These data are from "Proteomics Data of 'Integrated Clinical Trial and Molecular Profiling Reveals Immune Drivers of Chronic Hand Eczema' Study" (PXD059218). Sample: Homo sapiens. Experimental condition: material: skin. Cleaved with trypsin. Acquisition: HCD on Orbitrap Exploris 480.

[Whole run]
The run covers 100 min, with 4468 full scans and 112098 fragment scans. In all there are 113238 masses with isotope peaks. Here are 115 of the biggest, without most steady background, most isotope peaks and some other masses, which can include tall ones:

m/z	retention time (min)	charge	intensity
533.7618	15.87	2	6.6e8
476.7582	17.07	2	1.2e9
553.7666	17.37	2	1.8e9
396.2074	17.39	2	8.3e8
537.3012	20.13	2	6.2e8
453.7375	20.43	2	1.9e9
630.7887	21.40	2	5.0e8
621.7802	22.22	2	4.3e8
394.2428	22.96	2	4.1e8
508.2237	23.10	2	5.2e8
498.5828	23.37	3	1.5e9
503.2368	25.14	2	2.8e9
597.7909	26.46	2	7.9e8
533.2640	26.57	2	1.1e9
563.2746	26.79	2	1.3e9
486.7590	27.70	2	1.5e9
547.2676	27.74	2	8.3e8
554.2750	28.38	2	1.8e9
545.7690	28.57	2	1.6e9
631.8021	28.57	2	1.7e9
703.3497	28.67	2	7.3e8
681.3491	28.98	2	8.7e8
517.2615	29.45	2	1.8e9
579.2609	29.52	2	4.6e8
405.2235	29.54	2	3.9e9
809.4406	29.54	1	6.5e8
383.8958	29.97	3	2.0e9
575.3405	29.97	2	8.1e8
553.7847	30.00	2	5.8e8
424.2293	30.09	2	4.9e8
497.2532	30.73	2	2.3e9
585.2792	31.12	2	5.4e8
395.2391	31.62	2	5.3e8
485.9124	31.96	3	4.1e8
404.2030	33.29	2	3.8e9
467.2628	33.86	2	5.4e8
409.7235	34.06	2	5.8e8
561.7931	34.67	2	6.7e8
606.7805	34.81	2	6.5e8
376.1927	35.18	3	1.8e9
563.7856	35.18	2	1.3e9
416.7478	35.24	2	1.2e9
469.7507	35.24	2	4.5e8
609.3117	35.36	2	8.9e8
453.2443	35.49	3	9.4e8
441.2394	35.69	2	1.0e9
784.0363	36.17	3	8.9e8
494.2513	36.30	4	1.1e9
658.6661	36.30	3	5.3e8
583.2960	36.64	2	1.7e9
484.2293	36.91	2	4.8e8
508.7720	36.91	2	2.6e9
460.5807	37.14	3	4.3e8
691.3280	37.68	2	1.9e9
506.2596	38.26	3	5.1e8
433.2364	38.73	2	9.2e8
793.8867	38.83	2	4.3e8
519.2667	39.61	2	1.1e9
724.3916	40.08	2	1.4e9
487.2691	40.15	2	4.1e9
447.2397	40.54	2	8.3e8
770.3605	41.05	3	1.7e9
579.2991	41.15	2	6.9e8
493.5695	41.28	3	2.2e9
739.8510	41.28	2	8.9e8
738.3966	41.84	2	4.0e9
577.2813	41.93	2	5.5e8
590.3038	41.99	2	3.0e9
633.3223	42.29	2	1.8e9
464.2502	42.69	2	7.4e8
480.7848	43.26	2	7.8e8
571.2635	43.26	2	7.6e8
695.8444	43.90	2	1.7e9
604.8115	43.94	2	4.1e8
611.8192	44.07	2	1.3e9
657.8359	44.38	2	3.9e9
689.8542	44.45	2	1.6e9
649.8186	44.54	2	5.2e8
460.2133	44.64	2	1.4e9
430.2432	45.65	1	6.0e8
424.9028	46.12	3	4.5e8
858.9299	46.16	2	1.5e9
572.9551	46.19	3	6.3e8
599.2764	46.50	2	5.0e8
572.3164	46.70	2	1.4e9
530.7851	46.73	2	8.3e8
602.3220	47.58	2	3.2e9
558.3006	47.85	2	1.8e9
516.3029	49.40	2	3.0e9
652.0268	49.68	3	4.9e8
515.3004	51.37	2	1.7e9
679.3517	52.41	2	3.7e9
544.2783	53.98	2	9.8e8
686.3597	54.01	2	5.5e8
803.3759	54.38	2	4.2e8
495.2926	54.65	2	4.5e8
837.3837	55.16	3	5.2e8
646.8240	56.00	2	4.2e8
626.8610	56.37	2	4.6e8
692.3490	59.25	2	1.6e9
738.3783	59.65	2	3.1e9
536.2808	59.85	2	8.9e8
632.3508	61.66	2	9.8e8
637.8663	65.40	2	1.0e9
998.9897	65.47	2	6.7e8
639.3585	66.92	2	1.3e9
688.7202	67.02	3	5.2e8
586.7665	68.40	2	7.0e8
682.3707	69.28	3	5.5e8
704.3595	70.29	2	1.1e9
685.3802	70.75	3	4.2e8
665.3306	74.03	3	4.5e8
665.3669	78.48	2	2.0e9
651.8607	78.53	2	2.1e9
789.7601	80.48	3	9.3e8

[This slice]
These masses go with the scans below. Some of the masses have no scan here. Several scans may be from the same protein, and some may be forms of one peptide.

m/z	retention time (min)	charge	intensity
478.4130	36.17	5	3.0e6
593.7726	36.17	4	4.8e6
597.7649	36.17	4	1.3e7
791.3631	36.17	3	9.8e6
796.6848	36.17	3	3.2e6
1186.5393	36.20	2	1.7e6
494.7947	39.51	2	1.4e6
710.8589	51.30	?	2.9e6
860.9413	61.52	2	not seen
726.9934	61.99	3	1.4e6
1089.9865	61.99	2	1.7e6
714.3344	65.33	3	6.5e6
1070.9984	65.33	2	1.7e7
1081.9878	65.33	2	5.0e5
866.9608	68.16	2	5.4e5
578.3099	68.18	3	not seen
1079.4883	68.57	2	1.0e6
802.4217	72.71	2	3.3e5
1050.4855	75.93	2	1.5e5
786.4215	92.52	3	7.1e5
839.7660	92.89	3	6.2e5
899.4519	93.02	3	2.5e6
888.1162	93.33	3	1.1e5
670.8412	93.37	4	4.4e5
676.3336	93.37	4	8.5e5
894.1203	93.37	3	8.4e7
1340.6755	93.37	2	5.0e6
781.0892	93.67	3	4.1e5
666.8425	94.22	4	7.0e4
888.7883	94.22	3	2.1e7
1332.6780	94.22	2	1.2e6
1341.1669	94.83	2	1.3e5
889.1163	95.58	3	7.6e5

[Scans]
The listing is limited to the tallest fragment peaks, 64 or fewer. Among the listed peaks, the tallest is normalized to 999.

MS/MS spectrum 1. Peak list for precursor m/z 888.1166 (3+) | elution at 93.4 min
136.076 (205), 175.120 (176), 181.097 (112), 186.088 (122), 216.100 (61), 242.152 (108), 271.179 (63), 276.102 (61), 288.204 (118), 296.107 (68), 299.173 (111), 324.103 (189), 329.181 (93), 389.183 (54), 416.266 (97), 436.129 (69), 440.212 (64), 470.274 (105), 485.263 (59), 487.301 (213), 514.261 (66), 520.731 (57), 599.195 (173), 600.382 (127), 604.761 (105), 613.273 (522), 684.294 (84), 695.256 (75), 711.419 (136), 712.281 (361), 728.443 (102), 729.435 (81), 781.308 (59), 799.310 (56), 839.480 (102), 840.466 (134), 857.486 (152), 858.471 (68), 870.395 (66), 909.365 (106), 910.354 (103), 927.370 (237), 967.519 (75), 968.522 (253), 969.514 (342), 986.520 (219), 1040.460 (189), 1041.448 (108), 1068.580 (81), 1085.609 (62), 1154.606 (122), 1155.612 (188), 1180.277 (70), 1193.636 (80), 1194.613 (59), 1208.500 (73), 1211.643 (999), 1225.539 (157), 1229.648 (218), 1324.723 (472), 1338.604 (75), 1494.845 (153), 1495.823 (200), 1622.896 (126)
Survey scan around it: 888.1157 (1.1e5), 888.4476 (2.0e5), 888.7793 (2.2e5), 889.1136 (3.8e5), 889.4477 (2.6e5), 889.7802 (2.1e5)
Proposed sequence: YC[+57.0215]M[+15.9949]QLSQIQGLIGS[-18.0106]VEEQLAQLR
Match confidence: probable, 90%
Assignments:
mz,ion
175.120,y1
288.204,y2
416.266,y3
487.301,y4
600.382,y5
728.443,y6
857.486,y7
986.520,y8
1085.609,y9
1154.606,y10
1211.643,y11
1324.723,y12
1494.845,y14
1622.896,y15
324.103,b2
599.195,b4
712.281,b5
799.310,b6
927.370,b7
1040.460,b8
1225.539,b10
1338.604,b11
271.179,y2-NH3
470.274,y4-NH3
711.419,y6-NH3
839.480,y7-H2O
840.466,y7-NH3
968.522,y8-H2O
969.514,y8-NH3
485.263,y8-NH3(2+)
1068.580,y9-NH3
1193.636,y11-H2O
1194.613,y11-NH3
967.519,y18-NH3(2+)
695.256,b5-NH3
781.308,b6-H2O
909.365,b7-H2O
910.354,b7-NH3
1208.500,b10-NH3
296.107,a2
186.088,internal-QG
216.100,internal-SQ
242.152,internal-QL
276.102,internal-M[+15.9949]Q
299.173,internal-IQG
329.181,internal-QLS
136.076,imm. Y

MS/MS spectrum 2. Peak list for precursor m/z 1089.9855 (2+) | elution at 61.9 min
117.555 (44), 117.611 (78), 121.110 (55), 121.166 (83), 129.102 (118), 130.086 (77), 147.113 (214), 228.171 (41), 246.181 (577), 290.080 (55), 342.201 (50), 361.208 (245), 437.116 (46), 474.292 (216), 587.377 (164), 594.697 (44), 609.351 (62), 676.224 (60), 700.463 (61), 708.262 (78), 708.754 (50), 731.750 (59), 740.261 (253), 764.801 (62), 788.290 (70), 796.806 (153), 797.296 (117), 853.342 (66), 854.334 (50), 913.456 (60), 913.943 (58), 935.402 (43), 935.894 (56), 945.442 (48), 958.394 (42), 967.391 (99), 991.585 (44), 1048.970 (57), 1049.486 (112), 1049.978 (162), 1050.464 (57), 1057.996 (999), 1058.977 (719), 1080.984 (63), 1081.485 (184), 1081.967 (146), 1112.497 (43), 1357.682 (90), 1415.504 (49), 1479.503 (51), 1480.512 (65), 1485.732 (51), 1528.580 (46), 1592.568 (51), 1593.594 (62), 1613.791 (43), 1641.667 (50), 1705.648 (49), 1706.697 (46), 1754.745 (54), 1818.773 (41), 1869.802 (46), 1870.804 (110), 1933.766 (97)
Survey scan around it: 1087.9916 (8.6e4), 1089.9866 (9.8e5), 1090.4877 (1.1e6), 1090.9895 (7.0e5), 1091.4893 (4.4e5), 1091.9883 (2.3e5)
Proposed sequence: C[+57.0215]EM[+15.9949]EQQSQEYQILLDVK and a sodium ion in place of a proton (+21.982 Da), position not fixed by the fragments
Match confidence: probable, 90%
Assignments:
mz,ion
147.113,y1
246.181,y2
361.208,y3
474.292,y4
587.377,y5
700.463,y6
991.585,y8
1357.682,y11
1485.732,y12
1613.791,y13
945.442,y15(2+)
290.080,b2
437.116,b3
1479.503,b11
1592.568,b12
1705.648,b13
1818.773,b14
1933.766,b15
129.102,y1-H2O
130.086,y1-NH3
228.171,y2-H2O
1415.504,b11-CH4SO
1869.802,b15-CH4SO
1080.984,prec-H2O(2+)
1081.485,prec-NH3(2+)
342.201,internal-LLD
1480.512,b11 iso1

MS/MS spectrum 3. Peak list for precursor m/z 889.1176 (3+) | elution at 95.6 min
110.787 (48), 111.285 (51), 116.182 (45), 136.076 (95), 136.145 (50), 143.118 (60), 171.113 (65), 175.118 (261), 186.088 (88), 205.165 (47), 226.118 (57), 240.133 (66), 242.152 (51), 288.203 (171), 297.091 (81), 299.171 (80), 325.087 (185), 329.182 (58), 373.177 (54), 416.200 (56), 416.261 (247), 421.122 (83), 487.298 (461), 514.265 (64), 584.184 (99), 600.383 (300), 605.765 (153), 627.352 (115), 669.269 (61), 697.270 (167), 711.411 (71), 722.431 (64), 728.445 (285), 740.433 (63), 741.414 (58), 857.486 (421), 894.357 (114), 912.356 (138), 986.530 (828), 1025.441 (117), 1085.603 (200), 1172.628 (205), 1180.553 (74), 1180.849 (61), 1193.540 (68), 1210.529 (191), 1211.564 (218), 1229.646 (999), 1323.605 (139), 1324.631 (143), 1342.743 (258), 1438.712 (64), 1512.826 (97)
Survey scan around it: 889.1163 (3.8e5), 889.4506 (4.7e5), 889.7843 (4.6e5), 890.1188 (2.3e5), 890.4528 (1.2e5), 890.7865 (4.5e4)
Relative to scan 1, this peptide measures about 3.00 Da heavier. The peaks in common include scan 1's y2, y3, y4, y5, y6, y7, y8 and y9.
Proposed sequence: YC[+57.0215]MQ[+0.9840]LSQIQGLIGSVEEQLAQLR
Match confidence: possible, 60%
Assignments:
mz,ion
175.118,y1
288.203,y2
416.261,y3
487.298,y4
600.383,y5
728.445,y6
857.486,y7
986.530,y8
1085.603,y9
1172.628,y10
1229.646,y11
1342.743,y12
1512.826,y14
584.184,b4
697.270,b5
912.356,b7
1025.441,b8
1210.529,b10
1323.605,b11
711.411,y6-NH3
894.357,b7-H2O
669.269,a5
143.118,internal-GL-CO
171.113,internal-GL
186.088,internal-QG
242.152,internal-QI
299.171,internal-IQG
329.182,internal-LSQ
421.122,internal-C[+57.0215]MQ[+0.9840]
136.076,imm. Y

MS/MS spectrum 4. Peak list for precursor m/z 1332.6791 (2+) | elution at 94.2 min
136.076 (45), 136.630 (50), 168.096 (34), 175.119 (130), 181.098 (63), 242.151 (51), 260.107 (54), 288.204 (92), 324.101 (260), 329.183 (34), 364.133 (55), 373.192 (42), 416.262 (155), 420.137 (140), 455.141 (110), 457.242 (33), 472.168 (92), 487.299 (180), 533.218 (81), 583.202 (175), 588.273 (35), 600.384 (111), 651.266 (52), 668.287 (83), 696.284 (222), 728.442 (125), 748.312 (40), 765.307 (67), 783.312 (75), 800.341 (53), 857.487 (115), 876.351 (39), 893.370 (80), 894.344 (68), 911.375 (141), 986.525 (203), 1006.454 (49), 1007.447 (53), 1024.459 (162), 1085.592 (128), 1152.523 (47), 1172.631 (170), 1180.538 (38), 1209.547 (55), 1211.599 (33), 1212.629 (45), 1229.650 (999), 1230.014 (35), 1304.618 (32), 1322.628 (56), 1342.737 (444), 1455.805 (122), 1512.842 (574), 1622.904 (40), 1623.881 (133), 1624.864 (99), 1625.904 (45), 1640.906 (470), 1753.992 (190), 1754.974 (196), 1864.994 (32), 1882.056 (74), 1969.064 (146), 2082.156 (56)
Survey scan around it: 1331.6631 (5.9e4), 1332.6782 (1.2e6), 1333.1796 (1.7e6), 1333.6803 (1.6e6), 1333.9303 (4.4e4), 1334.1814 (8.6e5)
Against scan 1, this peptide measures about 2.02 Da heavier. The peaks in common include that scan's y2, y3, y4, y5, y6, y7, y8 and y9.
Proposed sequence: YC[+57.0215]MQLSQIQGLIGSVEEQLAQLR
Match confidence: confident, 99%
Assignments:
mz,ion
175.119,y1
288.204,y2
416.262,y3
487.299,y4
600.384,y5
728.442,y6
857.487,y7
986.525,y8
1085.592,y9
1172.631,y10
1229.650,y11
1342.737,y12
1455.805,y13
1512.842,y14
1640.906,y15
1753.992,y16
1882.056,y17
1969.064,y18
2082.156,y19
324.101,b2
455.141,b3
583.202,b4
696.284,b5
783.312,b6
911.375,b7
1024.459,b8
1152.523,b9
1209.547,b10
1322.628,b11
1212.629,y11-NH3
1622.904,y15-H2O
1623.881,y15-NH3
1864.994,y17-NH3
765.307,b6-H2O
893.370,b7-H2O
894.344,b7-NH3
1006.454,b8-H2O
1304.618,b11-H2O
668.287,a5
242.151,internal-QL
260.107,internal-MQ
329.183,internal-QLS
373.192,internal-MQL
420.137,internal-C[+57.0215]MQ
457.242,internal-QLSQ
533.218,internal-C[+57.0215]MQL
136.076,imm. Y

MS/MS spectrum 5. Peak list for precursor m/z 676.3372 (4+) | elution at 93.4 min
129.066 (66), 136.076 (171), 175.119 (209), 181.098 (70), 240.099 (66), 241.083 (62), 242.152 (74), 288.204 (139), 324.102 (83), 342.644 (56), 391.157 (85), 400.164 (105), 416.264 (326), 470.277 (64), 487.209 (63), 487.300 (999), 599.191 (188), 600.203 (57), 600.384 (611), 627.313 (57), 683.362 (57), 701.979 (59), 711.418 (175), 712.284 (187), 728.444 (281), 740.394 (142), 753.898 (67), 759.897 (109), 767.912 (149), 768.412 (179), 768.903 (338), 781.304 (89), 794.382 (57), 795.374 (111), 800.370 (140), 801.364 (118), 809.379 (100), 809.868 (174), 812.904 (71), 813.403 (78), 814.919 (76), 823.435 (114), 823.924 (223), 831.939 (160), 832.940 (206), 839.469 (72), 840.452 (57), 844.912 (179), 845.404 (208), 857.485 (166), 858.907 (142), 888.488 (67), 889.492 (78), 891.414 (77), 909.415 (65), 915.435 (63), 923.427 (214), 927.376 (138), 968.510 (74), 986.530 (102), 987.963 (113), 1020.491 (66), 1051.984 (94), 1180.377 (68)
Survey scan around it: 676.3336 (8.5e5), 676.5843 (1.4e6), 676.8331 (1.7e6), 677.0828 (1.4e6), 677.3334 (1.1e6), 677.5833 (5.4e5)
Compared with scan 4, the neutral mass is about 37.98 Da heavier. The peaks in common include that scan's b2, y1, y2, y3, y4, y5, y6 and y7.
Proposed sequence: YC[+57.0215]M[+15.9949]QLSQIQGLIGSVEEQLAQLR with a sodium ion in place of a proton (+21.982 Da) (unlocalised)
Match confidence: probable, 90%
Assignments:
mz,ion
175.119,y1
288.204,y2
416.264,y3
487.300,y4
600.384,y5
728.444,y6
857.485,y7
767.912,y14(2+)
831.939,y15(2+)
888.488,y16(2+)
324.102,b2
599.191,b4
712.284,b5
927.376,b7
470.277,y4-NH3
711.418,y6-NH3
839.469,y7-H2O
840.452,y7-NH3
823.435,y15-NH3(2+)
781.304,b6-H2O
242.152,internal-QL
136.076,imm. Y
768.412,y14(2+) iso1

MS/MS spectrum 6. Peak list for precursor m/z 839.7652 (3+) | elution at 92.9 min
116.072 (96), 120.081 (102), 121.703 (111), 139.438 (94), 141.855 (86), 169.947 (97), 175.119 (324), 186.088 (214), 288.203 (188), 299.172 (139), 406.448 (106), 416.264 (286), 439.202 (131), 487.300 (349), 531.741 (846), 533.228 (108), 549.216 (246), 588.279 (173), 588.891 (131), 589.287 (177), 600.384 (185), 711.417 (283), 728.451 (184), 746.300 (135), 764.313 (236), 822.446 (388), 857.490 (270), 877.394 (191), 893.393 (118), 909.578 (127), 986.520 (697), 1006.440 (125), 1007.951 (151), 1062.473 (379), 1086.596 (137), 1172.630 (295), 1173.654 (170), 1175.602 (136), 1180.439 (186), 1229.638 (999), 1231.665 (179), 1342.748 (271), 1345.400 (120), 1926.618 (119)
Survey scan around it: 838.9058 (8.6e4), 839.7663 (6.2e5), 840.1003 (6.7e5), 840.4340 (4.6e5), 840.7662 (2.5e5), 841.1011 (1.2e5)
Compared with scan 1, the neutral mass is about 145.05 Da lighter. Shared peaks include that scan's y1, y2, y3, y4, y5, y6, y7 and y8.
Proposed sequence: C[+57.0215]M[+15.9949]QLSQIQGLIGSVEEQLAQLR
Match confidence: confident, 99%
Assignments:
mz,ion
175.119,y1
288.203,y2
416.264,y3
487.300,y4
600.384,y5
728.451,y6
857.490,y7
986.520,y8
1172.630,y10
1229.638,y11
1342.748,y12
549.216,b4
764.313,b6
877.394,b7
1062.473,b9
711.417,y6-NH3
746.300,b6-H2O
186.088,internal-QG
299.172,internal-IQG

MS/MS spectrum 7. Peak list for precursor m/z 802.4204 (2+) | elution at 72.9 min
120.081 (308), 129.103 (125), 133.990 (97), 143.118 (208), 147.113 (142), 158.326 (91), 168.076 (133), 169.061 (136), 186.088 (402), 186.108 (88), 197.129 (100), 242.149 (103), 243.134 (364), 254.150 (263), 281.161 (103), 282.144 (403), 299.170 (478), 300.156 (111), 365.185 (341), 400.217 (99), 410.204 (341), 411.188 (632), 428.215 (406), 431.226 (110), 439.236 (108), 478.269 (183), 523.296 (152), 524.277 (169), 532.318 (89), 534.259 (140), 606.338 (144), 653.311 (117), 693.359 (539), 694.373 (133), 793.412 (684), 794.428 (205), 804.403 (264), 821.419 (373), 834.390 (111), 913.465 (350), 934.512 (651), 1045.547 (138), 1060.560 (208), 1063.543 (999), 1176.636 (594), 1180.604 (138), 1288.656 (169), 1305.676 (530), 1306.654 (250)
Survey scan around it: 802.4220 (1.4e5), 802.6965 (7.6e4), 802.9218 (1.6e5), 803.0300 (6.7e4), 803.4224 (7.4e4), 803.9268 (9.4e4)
Proposed sequence: QGLEIELQSQLSMK
Match confidence: confident, 99%
Assignments:
mz,ion
147.113,y1
365.185,y3
478.269,y4
693.359,y6
821.419,y7
934.512,y8
1063.543,y9
1176.636,y10
1305.676,y11
186.088,b2
299.170,b3
428.215,b4
129.103,y1-H2O
804.403,y7-NH3
1045.547,y9-H2O
1288.656,y11-NH3
168.076,b2-H2O
169.061,b2-NH3
281.161,b3-H2O
282.144,b3-NH3
410.204,b4-H2O
411.188,b4-NH3
523.296,b5-H2O
524.277,b5-NH3
653.311,b6-NH3
400.217,a4
793.412,prec-H2O(2+)
242.149,internal-LQ
243.134,internal-LE
300.156,internal-GLE

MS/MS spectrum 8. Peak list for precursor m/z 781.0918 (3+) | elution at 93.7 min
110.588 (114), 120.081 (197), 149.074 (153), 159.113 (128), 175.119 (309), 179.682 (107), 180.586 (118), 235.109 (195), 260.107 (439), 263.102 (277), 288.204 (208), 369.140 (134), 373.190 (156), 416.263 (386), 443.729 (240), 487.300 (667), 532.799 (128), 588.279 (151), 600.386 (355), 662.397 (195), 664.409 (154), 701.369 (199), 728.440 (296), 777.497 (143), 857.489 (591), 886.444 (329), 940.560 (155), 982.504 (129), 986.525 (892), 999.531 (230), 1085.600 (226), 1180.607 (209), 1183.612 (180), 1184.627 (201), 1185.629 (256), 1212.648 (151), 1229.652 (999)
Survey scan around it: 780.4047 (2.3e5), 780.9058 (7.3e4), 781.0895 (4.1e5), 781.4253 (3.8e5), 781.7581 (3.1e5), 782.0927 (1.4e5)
Against scan 4, this peptide measures about 323.09 Da lighter. The peaks in common include scan 4's y3, y4, y5, y6, y7, y8, y9 and y11. Shifted by that mass: that scan's b4 to 260.107 (b2 here), b5 to 373.190 (b3 here), b7 to 588.279 (b5 here), b8 to 701.369 (b6 here), b10 to 886.444 (b8 here).
Proposed sequence: MQLSQIQGLIGSVEEQLAQLR
Match confidence: confident, 99%
Assignments:
mz,ion
175.119,y1
288.204,y2
416.263,y3
487.300,y4
600.386,y5
728.440,y6
857.489,y7
986.525,y8
1085.600,y9
1229.652,y11
260.107,b2
373.190,b3
588.279,b5
701.369,b6
886.444,b8
999.531,b9
982.504,b9-NH3

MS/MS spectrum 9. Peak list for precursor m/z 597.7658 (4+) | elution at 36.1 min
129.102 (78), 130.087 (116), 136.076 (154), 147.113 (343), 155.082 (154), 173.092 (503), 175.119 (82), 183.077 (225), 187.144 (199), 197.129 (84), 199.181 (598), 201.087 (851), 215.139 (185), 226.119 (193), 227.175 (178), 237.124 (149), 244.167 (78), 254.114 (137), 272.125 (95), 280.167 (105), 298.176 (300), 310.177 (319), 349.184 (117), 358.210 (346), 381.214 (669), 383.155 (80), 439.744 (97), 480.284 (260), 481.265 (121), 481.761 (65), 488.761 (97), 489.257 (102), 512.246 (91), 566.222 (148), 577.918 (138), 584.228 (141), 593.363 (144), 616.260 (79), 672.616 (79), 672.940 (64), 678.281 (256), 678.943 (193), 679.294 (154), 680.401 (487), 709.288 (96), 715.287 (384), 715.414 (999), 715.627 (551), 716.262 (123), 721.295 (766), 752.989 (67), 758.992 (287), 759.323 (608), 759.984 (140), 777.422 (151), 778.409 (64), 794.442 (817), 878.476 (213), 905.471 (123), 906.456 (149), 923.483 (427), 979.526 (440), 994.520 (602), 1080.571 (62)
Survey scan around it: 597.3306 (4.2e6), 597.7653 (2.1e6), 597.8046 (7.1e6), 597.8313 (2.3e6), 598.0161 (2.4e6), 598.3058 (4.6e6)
Proposed sequence: unidentified

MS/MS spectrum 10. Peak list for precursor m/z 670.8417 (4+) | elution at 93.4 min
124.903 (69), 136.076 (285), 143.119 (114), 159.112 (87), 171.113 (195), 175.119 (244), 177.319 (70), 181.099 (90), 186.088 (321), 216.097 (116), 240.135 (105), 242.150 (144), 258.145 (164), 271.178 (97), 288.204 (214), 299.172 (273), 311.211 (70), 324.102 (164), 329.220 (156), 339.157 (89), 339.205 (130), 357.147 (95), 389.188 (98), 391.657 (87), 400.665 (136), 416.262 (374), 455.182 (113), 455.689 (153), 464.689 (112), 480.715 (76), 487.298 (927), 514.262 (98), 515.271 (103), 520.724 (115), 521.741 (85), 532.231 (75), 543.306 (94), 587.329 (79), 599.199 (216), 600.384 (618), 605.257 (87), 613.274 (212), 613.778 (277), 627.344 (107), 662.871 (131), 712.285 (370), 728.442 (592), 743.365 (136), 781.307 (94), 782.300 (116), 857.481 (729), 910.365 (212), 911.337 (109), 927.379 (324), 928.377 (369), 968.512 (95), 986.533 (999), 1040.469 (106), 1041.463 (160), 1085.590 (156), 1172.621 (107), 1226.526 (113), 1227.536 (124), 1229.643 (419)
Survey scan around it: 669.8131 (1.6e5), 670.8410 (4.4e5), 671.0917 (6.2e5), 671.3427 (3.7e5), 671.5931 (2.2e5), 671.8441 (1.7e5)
Relative to scan 4, the neutral mass is about 15.99 Da heavier. Recurring here: scan 4's y4, y5, y6, y7, y8, y9, y10 and y11. Shifted by that mass: that scan's b4 to 599.199, b5 to 712.285, b7 to 927.379, b8 to 1040.469.
Proposed sequence: YC[+57.0215]M[+15.9949]QLSQIQGLIGSVEEQLAQLR
Match confidence: confident, 99%
Assignments:
mz,ion
175.119,y1
288.204,y2
416.262,y3
487.298,y4
600.384,y5
728.442,y6
857.481,y7
986.533,y8
1085.590,y9
543.306,y9(2+)
1172.621,y10
1229.643,y11
324.102,b2
599.199,b4
712.285,b5
927.379,b7
1040.469,b8
271.178,y2-NH3
968.512,y8-H2O
662.871,y12-H2O(2+)
781.307,b6-H2O
782.300,b6-NH3
143.119,internal-GL-CO
171.113,internal-GL
186.088,internal-QG
216.097,internal-SQ
240.135,internal-IGS-H2O
242.150,internal-QL
258.145,internal-IGS
299.172,internal-IQG
389.188,internal-M[+15.9949]QL
136.076,imm. Y
928.377,b7 iso1

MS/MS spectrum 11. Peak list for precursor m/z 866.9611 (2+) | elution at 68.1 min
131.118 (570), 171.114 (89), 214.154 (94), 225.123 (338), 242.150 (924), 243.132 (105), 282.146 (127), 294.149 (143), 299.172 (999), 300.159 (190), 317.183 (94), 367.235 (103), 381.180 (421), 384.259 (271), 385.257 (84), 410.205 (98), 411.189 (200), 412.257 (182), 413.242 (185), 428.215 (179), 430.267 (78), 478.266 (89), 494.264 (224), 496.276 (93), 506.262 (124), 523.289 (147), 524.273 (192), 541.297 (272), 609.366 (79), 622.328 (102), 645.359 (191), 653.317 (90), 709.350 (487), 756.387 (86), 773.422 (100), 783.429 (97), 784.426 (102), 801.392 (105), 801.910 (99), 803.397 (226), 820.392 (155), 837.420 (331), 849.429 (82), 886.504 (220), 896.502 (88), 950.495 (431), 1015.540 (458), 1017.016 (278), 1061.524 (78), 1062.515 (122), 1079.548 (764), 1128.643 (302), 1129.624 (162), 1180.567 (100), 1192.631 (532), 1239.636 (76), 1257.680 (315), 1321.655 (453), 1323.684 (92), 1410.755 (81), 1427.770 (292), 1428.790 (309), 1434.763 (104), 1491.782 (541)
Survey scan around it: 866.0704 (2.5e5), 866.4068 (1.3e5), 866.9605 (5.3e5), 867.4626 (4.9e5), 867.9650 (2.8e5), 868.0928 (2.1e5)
Proposed sequence: LQGLEIELQSQLSM[+15.9949]K
Match confidence: possible, 50%
Alternative assignments: IQGLEIELQSQLSM[+15.9949]K, possible, 50%
Mass alone cannot separate the I and L versions.
Assignments under the best match:
mz,ion
294.149,y2
381.180,y3
494.264,y4
622.328,y5
709.350,y6
837.420,y7
950.495,y8
1079.548,y9
1192.631,y10
1321.655,y11
1434.763,y12
1491.782,y13
242.150,b2
299.172,b3
412.257,b4
541.297,b5
783.429,b7
896.502,b8
1239.636,b11
317.183,y3-CH4SO
430.267,y4-CH4SO
645.359,y6-CH4SO
773.422,y7-CH4SO
820.392,y7-NH3
410.205,y7-H2O(2+)
886.504,y8-CH4SO
1015.540,y9-CH4SO
1061.524,y9-H2O
1062.515,y9-NH3
1427.770,y13-CH4SO
801.910,y14-NH3(2+)
225.123,b2-NH3
282.146,b3-NH3
523.289,b5-H2O
524.273,b5-NH3
214.154,a2
384.259,a4
171.114,internal-GL
243.132,internal-LE
300.159,internal-GLE
413.242,internal-GLEI
428.215,internal-QGLE

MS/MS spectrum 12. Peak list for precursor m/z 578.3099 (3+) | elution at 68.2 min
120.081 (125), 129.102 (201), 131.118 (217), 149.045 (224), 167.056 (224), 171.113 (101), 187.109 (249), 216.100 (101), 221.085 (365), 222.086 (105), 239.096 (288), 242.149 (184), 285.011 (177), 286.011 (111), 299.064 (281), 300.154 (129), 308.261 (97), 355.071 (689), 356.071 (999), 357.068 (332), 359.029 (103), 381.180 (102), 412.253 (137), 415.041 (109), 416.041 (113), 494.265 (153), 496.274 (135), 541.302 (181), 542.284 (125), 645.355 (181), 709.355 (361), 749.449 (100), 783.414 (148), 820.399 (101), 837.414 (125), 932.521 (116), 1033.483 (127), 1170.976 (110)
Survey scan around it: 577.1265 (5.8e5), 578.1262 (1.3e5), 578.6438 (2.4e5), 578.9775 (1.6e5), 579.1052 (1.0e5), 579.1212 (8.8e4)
Proposed sequence: LQGLEIELQSQLSM[+15.9949]K
Match confidence: possible, 50%
Alternative assignments: IQGLEIELQSQLSM[+15.9949]K, possible, 50%
Mass alone cannot separate the I and L versions.
Assignments under the best match:
mz,ion
381.180,y3
494.265,y4
709.355,y6
837.414,y7
242.149,b2
412.253,b4
541.302,b5
783.414,b7
129.102,y1-H2O
645.355,y6-CH4SO
820.399,y7-NH3

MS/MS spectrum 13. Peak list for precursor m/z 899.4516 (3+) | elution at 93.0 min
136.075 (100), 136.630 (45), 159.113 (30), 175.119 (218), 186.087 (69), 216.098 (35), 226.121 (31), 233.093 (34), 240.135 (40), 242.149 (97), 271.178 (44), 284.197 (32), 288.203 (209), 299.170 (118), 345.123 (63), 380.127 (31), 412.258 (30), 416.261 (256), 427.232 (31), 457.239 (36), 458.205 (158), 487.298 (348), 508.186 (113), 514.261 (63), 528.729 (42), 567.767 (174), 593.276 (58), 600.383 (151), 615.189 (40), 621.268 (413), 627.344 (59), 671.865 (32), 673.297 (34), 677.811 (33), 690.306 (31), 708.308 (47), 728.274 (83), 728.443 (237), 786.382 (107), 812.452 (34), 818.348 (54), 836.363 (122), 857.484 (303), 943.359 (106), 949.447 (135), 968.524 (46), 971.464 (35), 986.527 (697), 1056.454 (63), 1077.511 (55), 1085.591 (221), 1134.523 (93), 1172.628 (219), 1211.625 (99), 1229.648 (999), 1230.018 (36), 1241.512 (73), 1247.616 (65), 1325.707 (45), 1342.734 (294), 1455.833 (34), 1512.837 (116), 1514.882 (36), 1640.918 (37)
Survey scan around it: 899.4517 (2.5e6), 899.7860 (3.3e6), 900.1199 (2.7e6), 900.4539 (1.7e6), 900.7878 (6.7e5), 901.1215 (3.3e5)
Compared with scan 4, this peptide measures about 31.99 Da heavier. Shared peaks include scan 4's y6, y7, y8, y9, y10, y11, y12 and y14. Shifted by that mass: that scan's b4 to 615.189, b5 to 728.274, b7 to 943.359, b8 to 1056.454.
Proposed sequence: YC[+57.0215]M[+31.9898]QLSQIQGLIGSVEEQLAQLR
Match confidence: probable, 90%
Assignments:
mz,ion
175.119,y1
288.203,y2
416.261,y3
487.298,y4
600.383,y5
728.443,y6
857.484,y7
986.527,y8
1085.591,y9
1172.628,y10
1229.648,y11
1342.734,y12
671.865,y12(2+)
1512.837,y14
615.189,b4
728.274,b5
943.359,b7
1056.454,b8
271.178,y2-NH3
968.524,y8-H2O
1325.707,y12-NH3
186.087,internal-QG
216.098,internal-SQ
242.149,internal-QL
284.197,internal-GLI
299.170,internal-IQG
412.258,internal-IQGL
427.232,internal-QIQG
457.239,internal-QLSQ
136.075,imm. Y

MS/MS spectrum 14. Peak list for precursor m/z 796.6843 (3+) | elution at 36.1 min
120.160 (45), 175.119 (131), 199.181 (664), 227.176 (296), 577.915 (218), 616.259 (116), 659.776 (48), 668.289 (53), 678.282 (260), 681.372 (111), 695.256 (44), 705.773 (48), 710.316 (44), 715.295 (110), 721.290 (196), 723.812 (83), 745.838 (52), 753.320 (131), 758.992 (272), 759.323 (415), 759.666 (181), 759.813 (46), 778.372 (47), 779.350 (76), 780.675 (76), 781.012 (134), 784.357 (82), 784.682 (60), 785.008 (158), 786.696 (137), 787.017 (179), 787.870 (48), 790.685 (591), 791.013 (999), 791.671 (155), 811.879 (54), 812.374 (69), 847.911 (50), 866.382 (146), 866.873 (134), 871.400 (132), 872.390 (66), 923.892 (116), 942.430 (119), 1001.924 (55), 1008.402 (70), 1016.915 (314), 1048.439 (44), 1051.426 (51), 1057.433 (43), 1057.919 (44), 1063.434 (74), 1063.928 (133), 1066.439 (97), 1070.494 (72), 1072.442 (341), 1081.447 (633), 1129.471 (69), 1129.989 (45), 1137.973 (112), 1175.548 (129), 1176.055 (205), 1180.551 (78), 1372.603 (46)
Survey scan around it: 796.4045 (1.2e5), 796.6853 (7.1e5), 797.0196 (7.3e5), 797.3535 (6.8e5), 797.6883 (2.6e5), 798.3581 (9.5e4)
Proposed sequence: LLEGEDAHLSSQQASGQSYSSR with a calcium ion in place of two protons (+37.947 Da) (unlocalised)
Match confidence: probable, 90%
Assignments:
mz,ion
175.119,y1
784.357,y7
871.400,y8
942.430,y9
1070.494,y10
1372.603,y13
811.879,y15(2+)
923.892,y17(2+)
1016.915,y19(2+)
1081.447,y20(2+)
721.290,y20(3+)
1137.973,y21(2+)
758.992,y21(3+)
227.176,b2
695.256,b6
659.776,b12(2+)
723.812,b13(2+)
759.323,b14(2+)
710.316,y6-NH3
1180.551,y11-H2O
678.282,y13-NH3(2+)
1008.402,y19-NH3(2+)
1072.442,y20-H2O(2+)
1129.471,y21-NH3(2+)
715.295,b13-NH3(2+)
199.181,a2
790.685,prec-H2O(3+)
791.013,prec-NH3(3+)
812.374,y15(2+) iso1

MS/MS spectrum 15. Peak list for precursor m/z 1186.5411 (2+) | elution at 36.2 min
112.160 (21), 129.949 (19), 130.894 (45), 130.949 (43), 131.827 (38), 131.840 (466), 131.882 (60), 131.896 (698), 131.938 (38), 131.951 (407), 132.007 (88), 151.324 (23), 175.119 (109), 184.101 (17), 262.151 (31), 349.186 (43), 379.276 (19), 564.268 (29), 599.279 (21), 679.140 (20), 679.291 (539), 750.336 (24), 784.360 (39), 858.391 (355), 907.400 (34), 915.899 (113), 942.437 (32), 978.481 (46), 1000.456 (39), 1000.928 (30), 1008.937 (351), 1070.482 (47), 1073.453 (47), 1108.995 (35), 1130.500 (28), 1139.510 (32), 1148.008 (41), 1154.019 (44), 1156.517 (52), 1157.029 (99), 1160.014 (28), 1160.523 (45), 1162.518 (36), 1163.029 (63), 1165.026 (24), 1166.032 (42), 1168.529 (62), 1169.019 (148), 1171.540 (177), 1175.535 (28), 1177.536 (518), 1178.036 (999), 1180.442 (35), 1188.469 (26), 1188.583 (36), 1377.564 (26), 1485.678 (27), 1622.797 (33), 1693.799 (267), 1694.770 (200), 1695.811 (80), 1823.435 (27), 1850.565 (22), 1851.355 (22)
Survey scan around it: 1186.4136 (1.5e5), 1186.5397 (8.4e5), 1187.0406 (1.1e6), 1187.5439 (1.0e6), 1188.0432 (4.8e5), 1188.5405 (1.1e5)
Relative to scan 14, this peptide measures about 15.96 Da lighter. Recurring here: that scan's y1, y7, y9 and y10. Moved by the same mass, divided by the ion's charge: scan 14's b6 to 679.291, y20(2+) to 1073.453.
Proposed sequence: LLEGEDAHLSSQQASGQSYSSR + a sodium ion in place of a proton (+21.982 Da) (site open)
Match confidence: probable, 90%
Assignments:
mz,ion
175.119,y1
262.151,y2
349.186,y3
599.279,y5
784.360,y7
942.437,y9
1070.482,y10
1485.678,y14
1693.799,y16
1073.453,y20(2+)
564.268,b5
679.291,b6
750.336,b7
1000.456,b9
1156.517,b11-H2O
1177.536,prec-H2O(2+)
1178.036,prec-NH3(2+)

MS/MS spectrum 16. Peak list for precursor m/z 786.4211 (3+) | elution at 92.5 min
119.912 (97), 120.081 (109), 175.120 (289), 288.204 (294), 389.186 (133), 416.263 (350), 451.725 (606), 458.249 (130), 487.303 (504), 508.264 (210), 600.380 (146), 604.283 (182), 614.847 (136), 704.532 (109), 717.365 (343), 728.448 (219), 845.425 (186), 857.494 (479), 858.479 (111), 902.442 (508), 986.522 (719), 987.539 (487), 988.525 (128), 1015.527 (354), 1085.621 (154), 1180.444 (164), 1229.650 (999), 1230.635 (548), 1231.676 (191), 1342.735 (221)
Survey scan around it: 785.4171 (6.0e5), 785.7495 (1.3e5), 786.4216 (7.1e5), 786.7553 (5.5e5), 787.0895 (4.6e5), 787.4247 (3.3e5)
Relative to scan 8, the neutral mass is about 15.99 Da heavier. Recurring here: that scan's y2, y3, y4, y5, y6, y7, y8 and y11. Shifted by that mass: that scan's b3 to 389.186, b6 to 717.365, b8 to 902.442, b9 to 1015.527.
Proposed sequence: M[+15.9949]QLSQIQGLIGSVEEQLAQLR
Match confidence: confident, 99%
Assignments:
mz,ion
175.120,y1
288.204,y2
416.263,y3
487.303,y4
600.380,y5
728.448,y6
857.494,y7
986.522,y8
1229.650,y11
1342.735,y12
389.186,b3
604.283,b5
717.365,b6
845.425,b7
902.442,b8
1015.527,b9

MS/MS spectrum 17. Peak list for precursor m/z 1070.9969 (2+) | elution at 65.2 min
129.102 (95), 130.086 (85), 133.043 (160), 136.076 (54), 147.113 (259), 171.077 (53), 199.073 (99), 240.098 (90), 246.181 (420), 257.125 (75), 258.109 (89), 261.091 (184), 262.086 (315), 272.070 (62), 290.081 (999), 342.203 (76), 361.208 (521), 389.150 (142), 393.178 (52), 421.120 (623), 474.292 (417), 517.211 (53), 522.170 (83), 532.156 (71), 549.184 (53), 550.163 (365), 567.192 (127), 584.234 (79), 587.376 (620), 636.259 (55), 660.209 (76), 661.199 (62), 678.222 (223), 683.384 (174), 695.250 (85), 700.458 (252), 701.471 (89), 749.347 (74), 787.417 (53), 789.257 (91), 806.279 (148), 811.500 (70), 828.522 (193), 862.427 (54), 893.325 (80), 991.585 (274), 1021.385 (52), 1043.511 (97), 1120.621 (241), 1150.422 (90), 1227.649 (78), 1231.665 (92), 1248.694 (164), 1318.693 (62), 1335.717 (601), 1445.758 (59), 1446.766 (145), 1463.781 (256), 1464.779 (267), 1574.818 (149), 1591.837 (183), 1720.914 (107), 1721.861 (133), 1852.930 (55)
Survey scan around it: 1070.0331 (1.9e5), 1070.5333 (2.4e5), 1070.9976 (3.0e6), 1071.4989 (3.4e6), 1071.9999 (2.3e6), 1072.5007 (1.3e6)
Against scan 2, this peptide measures about 37.98 Da lighter. Shared peaks include scan 2's b2, y1, y2, y3, y4, y5, y6 and y8.
Proposed sequence: C[+57.0215]EMEQQSQEYQILLDVK
Match confidence: confident, 99%
Assignments:
mz,ion
147.113,y1
246.181,y2
361.208,y3
474.292,y4
587.376,y5
700.458,y6
828.522,y7
991.585,y8
1120.621,y9
1248.694,y10
1335.717,y11
1463.781,y12
1591.837,y13
290.081,b2
421.120,b3
550.163,b4
678.222,b5
806.279,b6
893.325,b7
1021.385,b8
1150.422,b9
129.102,y1-H2O
130.086,y1-NH3
811.500,y7-NH3
1231.665,y10-NH3
1318.693,y11-NH3
1445.758,y12-H2O
1446.766,y12-NH3
1574.818,y13-NH3
787.417,y13-H2O(2+)
272.070,b2-H2O
532.156,b4-H2O
660.209,b5-H2O
661.199,b5-NH3
789.257,b6-NH3
133.043,a1
262.086,a2
522.170,a4
240.098,internal-EQ-H2O
257.125,internal-QQ
258.109,internal-EQ
261.091,internal-EM
342.203,internal-LLD
389.150,internal-MEQ
517.211,internal-MEQQ
136.076,imm. Y
1464.779,y12 iso1

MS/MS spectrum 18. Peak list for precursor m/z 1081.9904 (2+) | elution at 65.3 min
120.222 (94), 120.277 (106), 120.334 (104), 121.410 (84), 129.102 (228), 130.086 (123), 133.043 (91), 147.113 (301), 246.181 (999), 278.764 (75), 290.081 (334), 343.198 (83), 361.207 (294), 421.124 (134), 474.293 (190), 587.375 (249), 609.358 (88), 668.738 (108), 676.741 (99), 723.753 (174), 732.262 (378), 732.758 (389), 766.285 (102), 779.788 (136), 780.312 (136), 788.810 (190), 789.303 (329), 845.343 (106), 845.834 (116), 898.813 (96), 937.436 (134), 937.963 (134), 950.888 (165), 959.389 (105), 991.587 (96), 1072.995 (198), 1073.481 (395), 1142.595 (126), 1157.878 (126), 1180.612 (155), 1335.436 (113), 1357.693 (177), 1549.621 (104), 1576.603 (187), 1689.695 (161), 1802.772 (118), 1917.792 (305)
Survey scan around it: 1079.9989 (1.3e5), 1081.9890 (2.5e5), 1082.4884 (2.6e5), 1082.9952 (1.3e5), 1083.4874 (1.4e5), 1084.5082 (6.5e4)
Compared with scan 2, the neutral mass is about 15.99 Da lighter. The peaks in common include that scan's b2, y1, y2, y3, y4, y5, y8 and y11. Moved by the same mass, divided by the ion's charge: scan 2's b3 to 421.124, b12 to 1576.603, b14 to 1802.772, b15 to 1917.792, y15(2+) to 937.436.
Proposed sequence: C[+57.0215]EMEQQSQEYQILLDVK plus a sodium ion in place of a proton (+21.982 Da), site not determined
Match confidence: probable, 90%
Assignments:
mz,ion
147.113,y1
246.181,y2
361.207,y3
474.293,y4
587.375,y5
991.587,y8
1142.595,y9
1357.693,y11
937.436,y15(2+)
290.081,b2
421.124,b3
1335.436,b10
1576.603,b12
1689.695,b13
1802.772,b14
1917.792,b15
129.102,y1-H2O
130.086,y1-NH3
343.198,y3-H2O
133.043,a1
1072.995,prec-H2O(2+)
1073.481,prec-NH3(2+)

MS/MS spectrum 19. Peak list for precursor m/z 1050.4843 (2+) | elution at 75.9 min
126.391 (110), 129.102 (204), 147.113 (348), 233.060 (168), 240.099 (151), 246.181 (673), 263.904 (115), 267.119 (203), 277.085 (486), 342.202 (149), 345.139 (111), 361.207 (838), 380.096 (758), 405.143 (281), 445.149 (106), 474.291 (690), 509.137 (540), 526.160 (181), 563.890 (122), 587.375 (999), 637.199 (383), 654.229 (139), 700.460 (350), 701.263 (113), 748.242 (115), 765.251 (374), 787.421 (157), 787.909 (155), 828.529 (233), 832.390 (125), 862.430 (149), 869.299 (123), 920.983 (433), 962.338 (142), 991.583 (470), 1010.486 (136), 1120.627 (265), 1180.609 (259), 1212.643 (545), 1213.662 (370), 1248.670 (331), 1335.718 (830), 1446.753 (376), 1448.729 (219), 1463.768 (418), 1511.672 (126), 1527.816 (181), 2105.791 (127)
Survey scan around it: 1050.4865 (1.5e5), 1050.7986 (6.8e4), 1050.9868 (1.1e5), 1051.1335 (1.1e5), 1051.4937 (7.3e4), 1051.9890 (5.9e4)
Against scan 17, this peptide measures about 41.03 Da lighter. The peaks in common include that scan's y5, y6, y7, y8, y9, y10, y11 and y12. Moved by the same mass: that scan's b3 to 380.096, b4 to 509.137, b5 to 637.199, b6 to 765.251.
Proposed sequence: CEM[+15.9949]EQQSQEYQILLDVK
Match confidence: confident, 99%
Assignments:
mz,ion
147.113,y1
246.181,y2
361.207,y3
474.291,y4
587.375,y5
700.460,y6
828.529,y7
991.583,y8
1120.627,y9
1248.670,y10
1335.718,y11
1463.768,y12
233.060,b2
380.096,b3
509.137,b4
637.199,b5
765.251,b6
129.102,y1-H2O
1446.753,y12-NH3
787.421,y13-H2O(2+)
787.909,y13-NH3(2+)
962.338,b8-H2O
277.085,internal-EM[+15.9949]
342.202,internal-LLD
345.139,internal-SQE
405.143,internal-M[+15.9949]EQ

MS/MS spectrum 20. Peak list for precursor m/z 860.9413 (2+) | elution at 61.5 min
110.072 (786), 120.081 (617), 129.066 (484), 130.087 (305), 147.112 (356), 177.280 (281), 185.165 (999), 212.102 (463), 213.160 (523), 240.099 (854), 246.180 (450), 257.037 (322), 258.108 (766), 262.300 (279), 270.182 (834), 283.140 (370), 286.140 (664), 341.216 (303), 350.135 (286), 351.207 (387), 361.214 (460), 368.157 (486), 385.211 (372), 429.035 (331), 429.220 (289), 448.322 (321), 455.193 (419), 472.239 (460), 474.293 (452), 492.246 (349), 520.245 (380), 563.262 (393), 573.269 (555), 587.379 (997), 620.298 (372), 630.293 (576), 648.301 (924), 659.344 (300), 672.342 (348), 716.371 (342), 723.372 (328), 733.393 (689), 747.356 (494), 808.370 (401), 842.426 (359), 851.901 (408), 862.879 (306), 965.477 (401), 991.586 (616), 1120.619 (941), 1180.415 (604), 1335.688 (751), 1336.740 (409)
Relative to scan 17, this peptide measures about 420.11 Da lighter. Shared peaks include scan 17's y1, y2, y3, y4, y5, y8 and y9. Shifted by that mass: that scan's b5 to 258.108 (b2 here).
Proposed sequence: EQQSQEYQILLDVK
Match confidence: confident, 99%
Assignments:
mz,ion
147.112,y1
246.180,y2
361.214,y3
474.293,y4
587.379,y5
991.586,y8
1120.619,y9
258.108,b2
130.087,y1-NH3
659.344,y11-H2O(2+)
723.372,y12-H2O(2+)
240.099,b2-H2O
368.157,b3-H2O
455.193,b4-H2O

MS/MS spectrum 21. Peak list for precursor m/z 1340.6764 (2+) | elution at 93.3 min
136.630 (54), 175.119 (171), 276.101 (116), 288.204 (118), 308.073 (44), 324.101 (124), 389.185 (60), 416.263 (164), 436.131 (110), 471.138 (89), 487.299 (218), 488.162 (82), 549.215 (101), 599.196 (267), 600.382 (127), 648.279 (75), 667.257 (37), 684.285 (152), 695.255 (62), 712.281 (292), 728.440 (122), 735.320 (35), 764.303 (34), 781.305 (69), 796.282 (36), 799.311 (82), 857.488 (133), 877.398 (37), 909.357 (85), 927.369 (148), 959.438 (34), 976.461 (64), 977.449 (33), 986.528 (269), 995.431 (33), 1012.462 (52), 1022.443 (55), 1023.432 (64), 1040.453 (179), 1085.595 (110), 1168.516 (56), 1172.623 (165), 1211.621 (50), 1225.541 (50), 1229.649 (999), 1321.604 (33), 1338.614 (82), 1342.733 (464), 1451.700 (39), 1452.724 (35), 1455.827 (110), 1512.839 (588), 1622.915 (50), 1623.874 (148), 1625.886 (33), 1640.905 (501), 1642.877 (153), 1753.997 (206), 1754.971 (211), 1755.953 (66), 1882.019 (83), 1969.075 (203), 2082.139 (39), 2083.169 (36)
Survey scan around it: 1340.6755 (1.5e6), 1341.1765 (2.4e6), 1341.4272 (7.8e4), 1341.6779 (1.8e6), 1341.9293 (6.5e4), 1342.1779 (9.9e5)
The same neutral mass as scan 10, at another charge and at about the same time. Shared peaks include that scan's y4, y5, y6, y7, y8, y9, y10 and y11.
Proposed sequence: YC[+57.0215]M[+15.9949]QLSQIQGLIGSVEEQLAQLR
Match confidence: confident, 99%
Assignments:
mz,ion
175.119,y1
288.204,y2
416.263,y3
487.299,y4
600.382,y5
728.440,y6
857.488,y7
986.528,y8
1085.595,y9
1172.623,y10
1229.649,y11
1342.733,y12
1455.827,y13
1512.839,y14
1640.905,y15
1753.997,y16
1882.019,y17
1969.075,y18
2082.139,y19
324.101,b2
471.138,b3
599.196,b4
712.281,b5
799.311,b6
927.369,b7
1040.453,b8
1168.516,b9
1225.541,b10
1338.614,b11
1451.700,b12
1623.874,y15-NH3
648.279,b5-CH4SO
695.255,b5-NH3
781.305,b6-H2O
909.357,b7-H2O
976.461,b8-CH4SO
1022.443,b8-H2O
1023.432,b8-NH3
1321.604,b11-NH3
684.285,a5
1012.462,a8
276.101,internal-M[+15.9949]Q
308.073,internal-C[+57.0215]M[+15.9949]
389.185,internal-M[+15.9949]QL
436.131,internal-C[+57.0215]M[+15.9949]Q
549.215,internal-C[+57.0215]M[+15.9949]QL

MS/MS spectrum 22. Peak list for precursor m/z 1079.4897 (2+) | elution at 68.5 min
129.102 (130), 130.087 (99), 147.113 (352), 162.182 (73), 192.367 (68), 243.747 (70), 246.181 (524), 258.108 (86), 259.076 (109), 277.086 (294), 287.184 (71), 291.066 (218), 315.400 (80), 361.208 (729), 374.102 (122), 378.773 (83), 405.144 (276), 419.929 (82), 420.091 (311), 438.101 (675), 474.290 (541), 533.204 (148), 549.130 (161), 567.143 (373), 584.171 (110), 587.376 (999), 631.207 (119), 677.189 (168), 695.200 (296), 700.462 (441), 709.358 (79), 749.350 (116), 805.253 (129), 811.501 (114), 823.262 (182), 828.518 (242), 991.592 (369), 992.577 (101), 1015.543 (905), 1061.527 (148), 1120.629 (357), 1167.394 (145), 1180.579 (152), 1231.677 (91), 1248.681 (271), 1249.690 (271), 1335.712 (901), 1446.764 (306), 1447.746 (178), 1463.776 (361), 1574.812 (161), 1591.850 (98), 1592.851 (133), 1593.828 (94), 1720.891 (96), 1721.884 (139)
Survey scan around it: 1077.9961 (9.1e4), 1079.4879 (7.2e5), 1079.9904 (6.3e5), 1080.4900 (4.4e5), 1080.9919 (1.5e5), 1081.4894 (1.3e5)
Proposed sequence: not identified

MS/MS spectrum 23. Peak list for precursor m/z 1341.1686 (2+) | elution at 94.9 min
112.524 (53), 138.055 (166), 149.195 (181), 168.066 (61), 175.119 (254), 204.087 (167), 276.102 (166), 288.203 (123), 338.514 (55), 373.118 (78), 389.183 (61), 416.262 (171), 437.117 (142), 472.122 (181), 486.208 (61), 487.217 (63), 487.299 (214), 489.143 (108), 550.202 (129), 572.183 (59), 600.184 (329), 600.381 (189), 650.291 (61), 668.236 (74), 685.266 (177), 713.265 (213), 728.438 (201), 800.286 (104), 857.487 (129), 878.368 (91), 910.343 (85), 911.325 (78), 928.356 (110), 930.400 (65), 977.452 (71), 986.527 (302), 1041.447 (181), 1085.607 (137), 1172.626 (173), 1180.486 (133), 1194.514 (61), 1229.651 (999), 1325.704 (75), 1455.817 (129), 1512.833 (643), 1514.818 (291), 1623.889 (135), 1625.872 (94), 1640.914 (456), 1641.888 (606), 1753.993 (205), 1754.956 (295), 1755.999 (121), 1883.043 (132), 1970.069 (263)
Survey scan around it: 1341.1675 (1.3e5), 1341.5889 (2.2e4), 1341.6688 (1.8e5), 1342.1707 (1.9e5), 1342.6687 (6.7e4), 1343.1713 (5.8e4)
Compared with scan 21, the neutral mass is about 0.98 Da heavier. Shared peaks include scan 21's y8, y9, y10, y11, y13, y14, y15 and y16. Shifted by that mass: that scan's b4 to 600.184, b5 to 713.265, b6 to 800.286, b7 to 928.356, b8 to 1041.447.
Proposed sequence: YC[+57.0215]M[+15.9949]Q[+0.9840]LSQIQGLIGSVEEQLAQLR
Match confidence: likely, 80%
Assignments:
mz,ion
175.119,y1
288.203,y2
416.262,y3
487.299,y4
600.381,y5
728.438,y6
857.487,y7
986.527,y8
1085.607,y9
1172.626,y10
1229.651,y11
1455.817,y13
1512.833,y14
1640.914,y15
1753.993,y16
600.184,b4
713.265,b5
800.286,b6
928.356,b7
1041.447,b8
1325.704,y12-NH3
1623.889,y15-NH3
910.343,b7-H2O
911.325,b7-NH3
572.183,a4
685.266,a5
437.117,internal-C[+57.0215]M[+15.9949]Q[+0.9840]
550.202,internal-C[+57.0215]M[+15.9949]Q[+0.9840]L

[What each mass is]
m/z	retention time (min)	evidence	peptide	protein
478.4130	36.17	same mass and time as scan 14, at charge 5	LLEGEDAHLSSQQASGQSYSSR, carrying a calcium ion in place of two protons (+37.947 Da) at an undetermined site	KRT16 (or a close relative)
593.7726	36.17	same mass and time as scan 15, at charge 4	LLEGEDAHLSSQQASGQSYSSR with a sodium ion in place of a proton (+21.982 Da) (unlocalised)	KRT16 (or a close relative)
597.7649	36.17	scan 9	unlabelled	-
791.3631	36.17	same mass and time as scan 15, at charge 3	LLEGEDAHLSSQQASGQSYSSR plus a sodium ion in place of a proton (+21.982 Da), site not determined	KRT16 (or a close relative)
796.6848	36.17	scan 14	LLEGEDAHLSSQQASGQSYSSR with a calcium ion in place of two protons (+37.947 Da); the site is not settled	KRT16 (or a close relative)
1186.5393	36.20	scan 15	LLEGEDAHLSSQQASGQSYSSR and a sodium ion in place of a proton (+21.982 Da), position not fixed by the fragments	KRT16 (or a close relative)
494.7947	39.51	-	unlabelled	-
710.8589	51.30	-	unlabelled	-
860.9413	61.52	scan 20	EQQSQEYQILLDVK	KRT16 (or a close relative)
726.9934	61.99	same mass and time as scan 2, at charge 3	C[+57.0215]EM[+15.9949]EQQSQEYQILLDVK with a sodium ion in place of a proton (+21.982 Da) (unlocalised)	KRT16 (or a close relative)
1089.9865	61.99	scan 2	C[+57.0215]EM[+15.9949]EQQSQEYQILLDVK with a sodium ion in place of a proton (+21.982 Da) (unlocalised)	KRT16 (or a close relative)
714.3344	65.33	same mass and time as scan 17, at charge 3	C[+57.0215]EMEQQSQEYQILLDVK	KRT16 (or a close relative)
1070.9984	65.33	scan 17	C[+57.0215]EMEQQSQEYQILLDVK	KRT16 (or a close relative)
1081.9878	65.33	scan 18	C[+57.0215]EMEQQSQEYQILLDVK + a sodium ion in place of a proton (+21.982 Da) (site open)	KRT16 (or a close relative)
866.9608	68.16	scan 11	LQGLEIELQSQLSM[+15.9949]K (I or L uncertain)	KRT16 (or a close relative)
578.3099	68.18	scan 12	LQGLEIELQSQLSM[+15.9949]K (I or L uncertain)	KRT16 (or a close relative)
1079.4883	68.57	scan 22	unlabelled	-
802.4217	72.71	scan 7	QGLEIELQSQLSMK	KRT16 (or a close relative)
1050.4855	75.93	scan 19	CEM[+15.9949]EQQSQEYQILLDVK	KRT16 (or a close relative)
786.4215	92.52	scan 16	M[+15.9949]QLSQIQGLIGSVEEQLAQLR	KRT16 (or a close relative)
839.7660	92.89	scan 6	C[+57.0215]M[+15.9949]QLSQIQGLIGSVEEQLAQLR	KRT16 (or a close relative)
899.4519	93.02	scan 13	YC[+57.0215]M[+31.9898]QLSQIQGLIGSVEEQLAQLR	KRT16 (or a close relative)
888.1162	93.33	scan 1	YC[+57.0215]M[+15.9949]QLSQIQGLIGS[-18.0106]VEEQLAQLR	KRT16 (or a close relative)
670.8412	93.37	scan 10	YC[+57.0215]M[+15.9949]QLSQIQGLIGSVEEQLAQLR	KRT16 (or a close relative)
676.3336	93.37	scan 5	YC[+57.0215]M[+15.9949]QLSQIQGLIGSVEEQLAQLR, carrying a sodium ion in place of a proton (+21.982 Da) at an undetermined site	KRT16 (or a close relative)
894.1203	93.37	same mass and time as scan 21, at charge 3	YC[+57.0215]M[+15.9949]QLSQIQGLIGSVEEQLAQLR	KRT16 (or a close relative)
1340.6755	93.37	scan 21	YC[+57.0215]M[+15.9949]QLSQIQGLIGSVEEQLAQLR	KRT16 (or a close relative)
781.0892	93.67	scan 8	MQLSQIQGLIGSVEEQLAQLR	KRT16 (or a close relative)
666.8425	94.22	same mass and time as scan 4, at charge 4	YC[+57.0215]MQLSQIQGLIGSVEEQLAQLR	KRT16 (or a close relative)
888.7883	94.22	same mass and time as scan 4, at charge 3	YC[+57.0215]MQLSQIQGLIGSVEEQLAQLR	KRT16 (or a close relative)
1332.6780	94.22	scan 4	YC[+57.0215]MQLSQIQGLIGSVEEQLAQLR	KRT16 (or a close relative)
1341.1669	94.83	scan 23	YC[+57.0215]M[+15.9949]Q[+0.9840]LSQIQGLIGSVEEQLAQLR (uncertain)	KRT16 (or a close relative), if the peptide is right
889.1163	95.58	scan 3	YC[+57.0215]MQ[+0.9840]LSQIQGLIGSVEEQLAQLR (uncertain)	KRT16 (or a close relative), if the peptide is right

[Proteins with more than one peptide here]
- Scans 1, 2, 4, 5, 6, 7, 8, 10, 11, 12, 13, 14, 15, 16, 17, 18, 19, 20 and 21: 8 peptides of Keratin, type I cytoskeletal 16 (KRT16, P08779). These scans cover residues 340-354, 368-407 and 420-441 of its 473 residues. 2 of the peptides could also come from a close relative. Scans 3 and 23 may belong here too.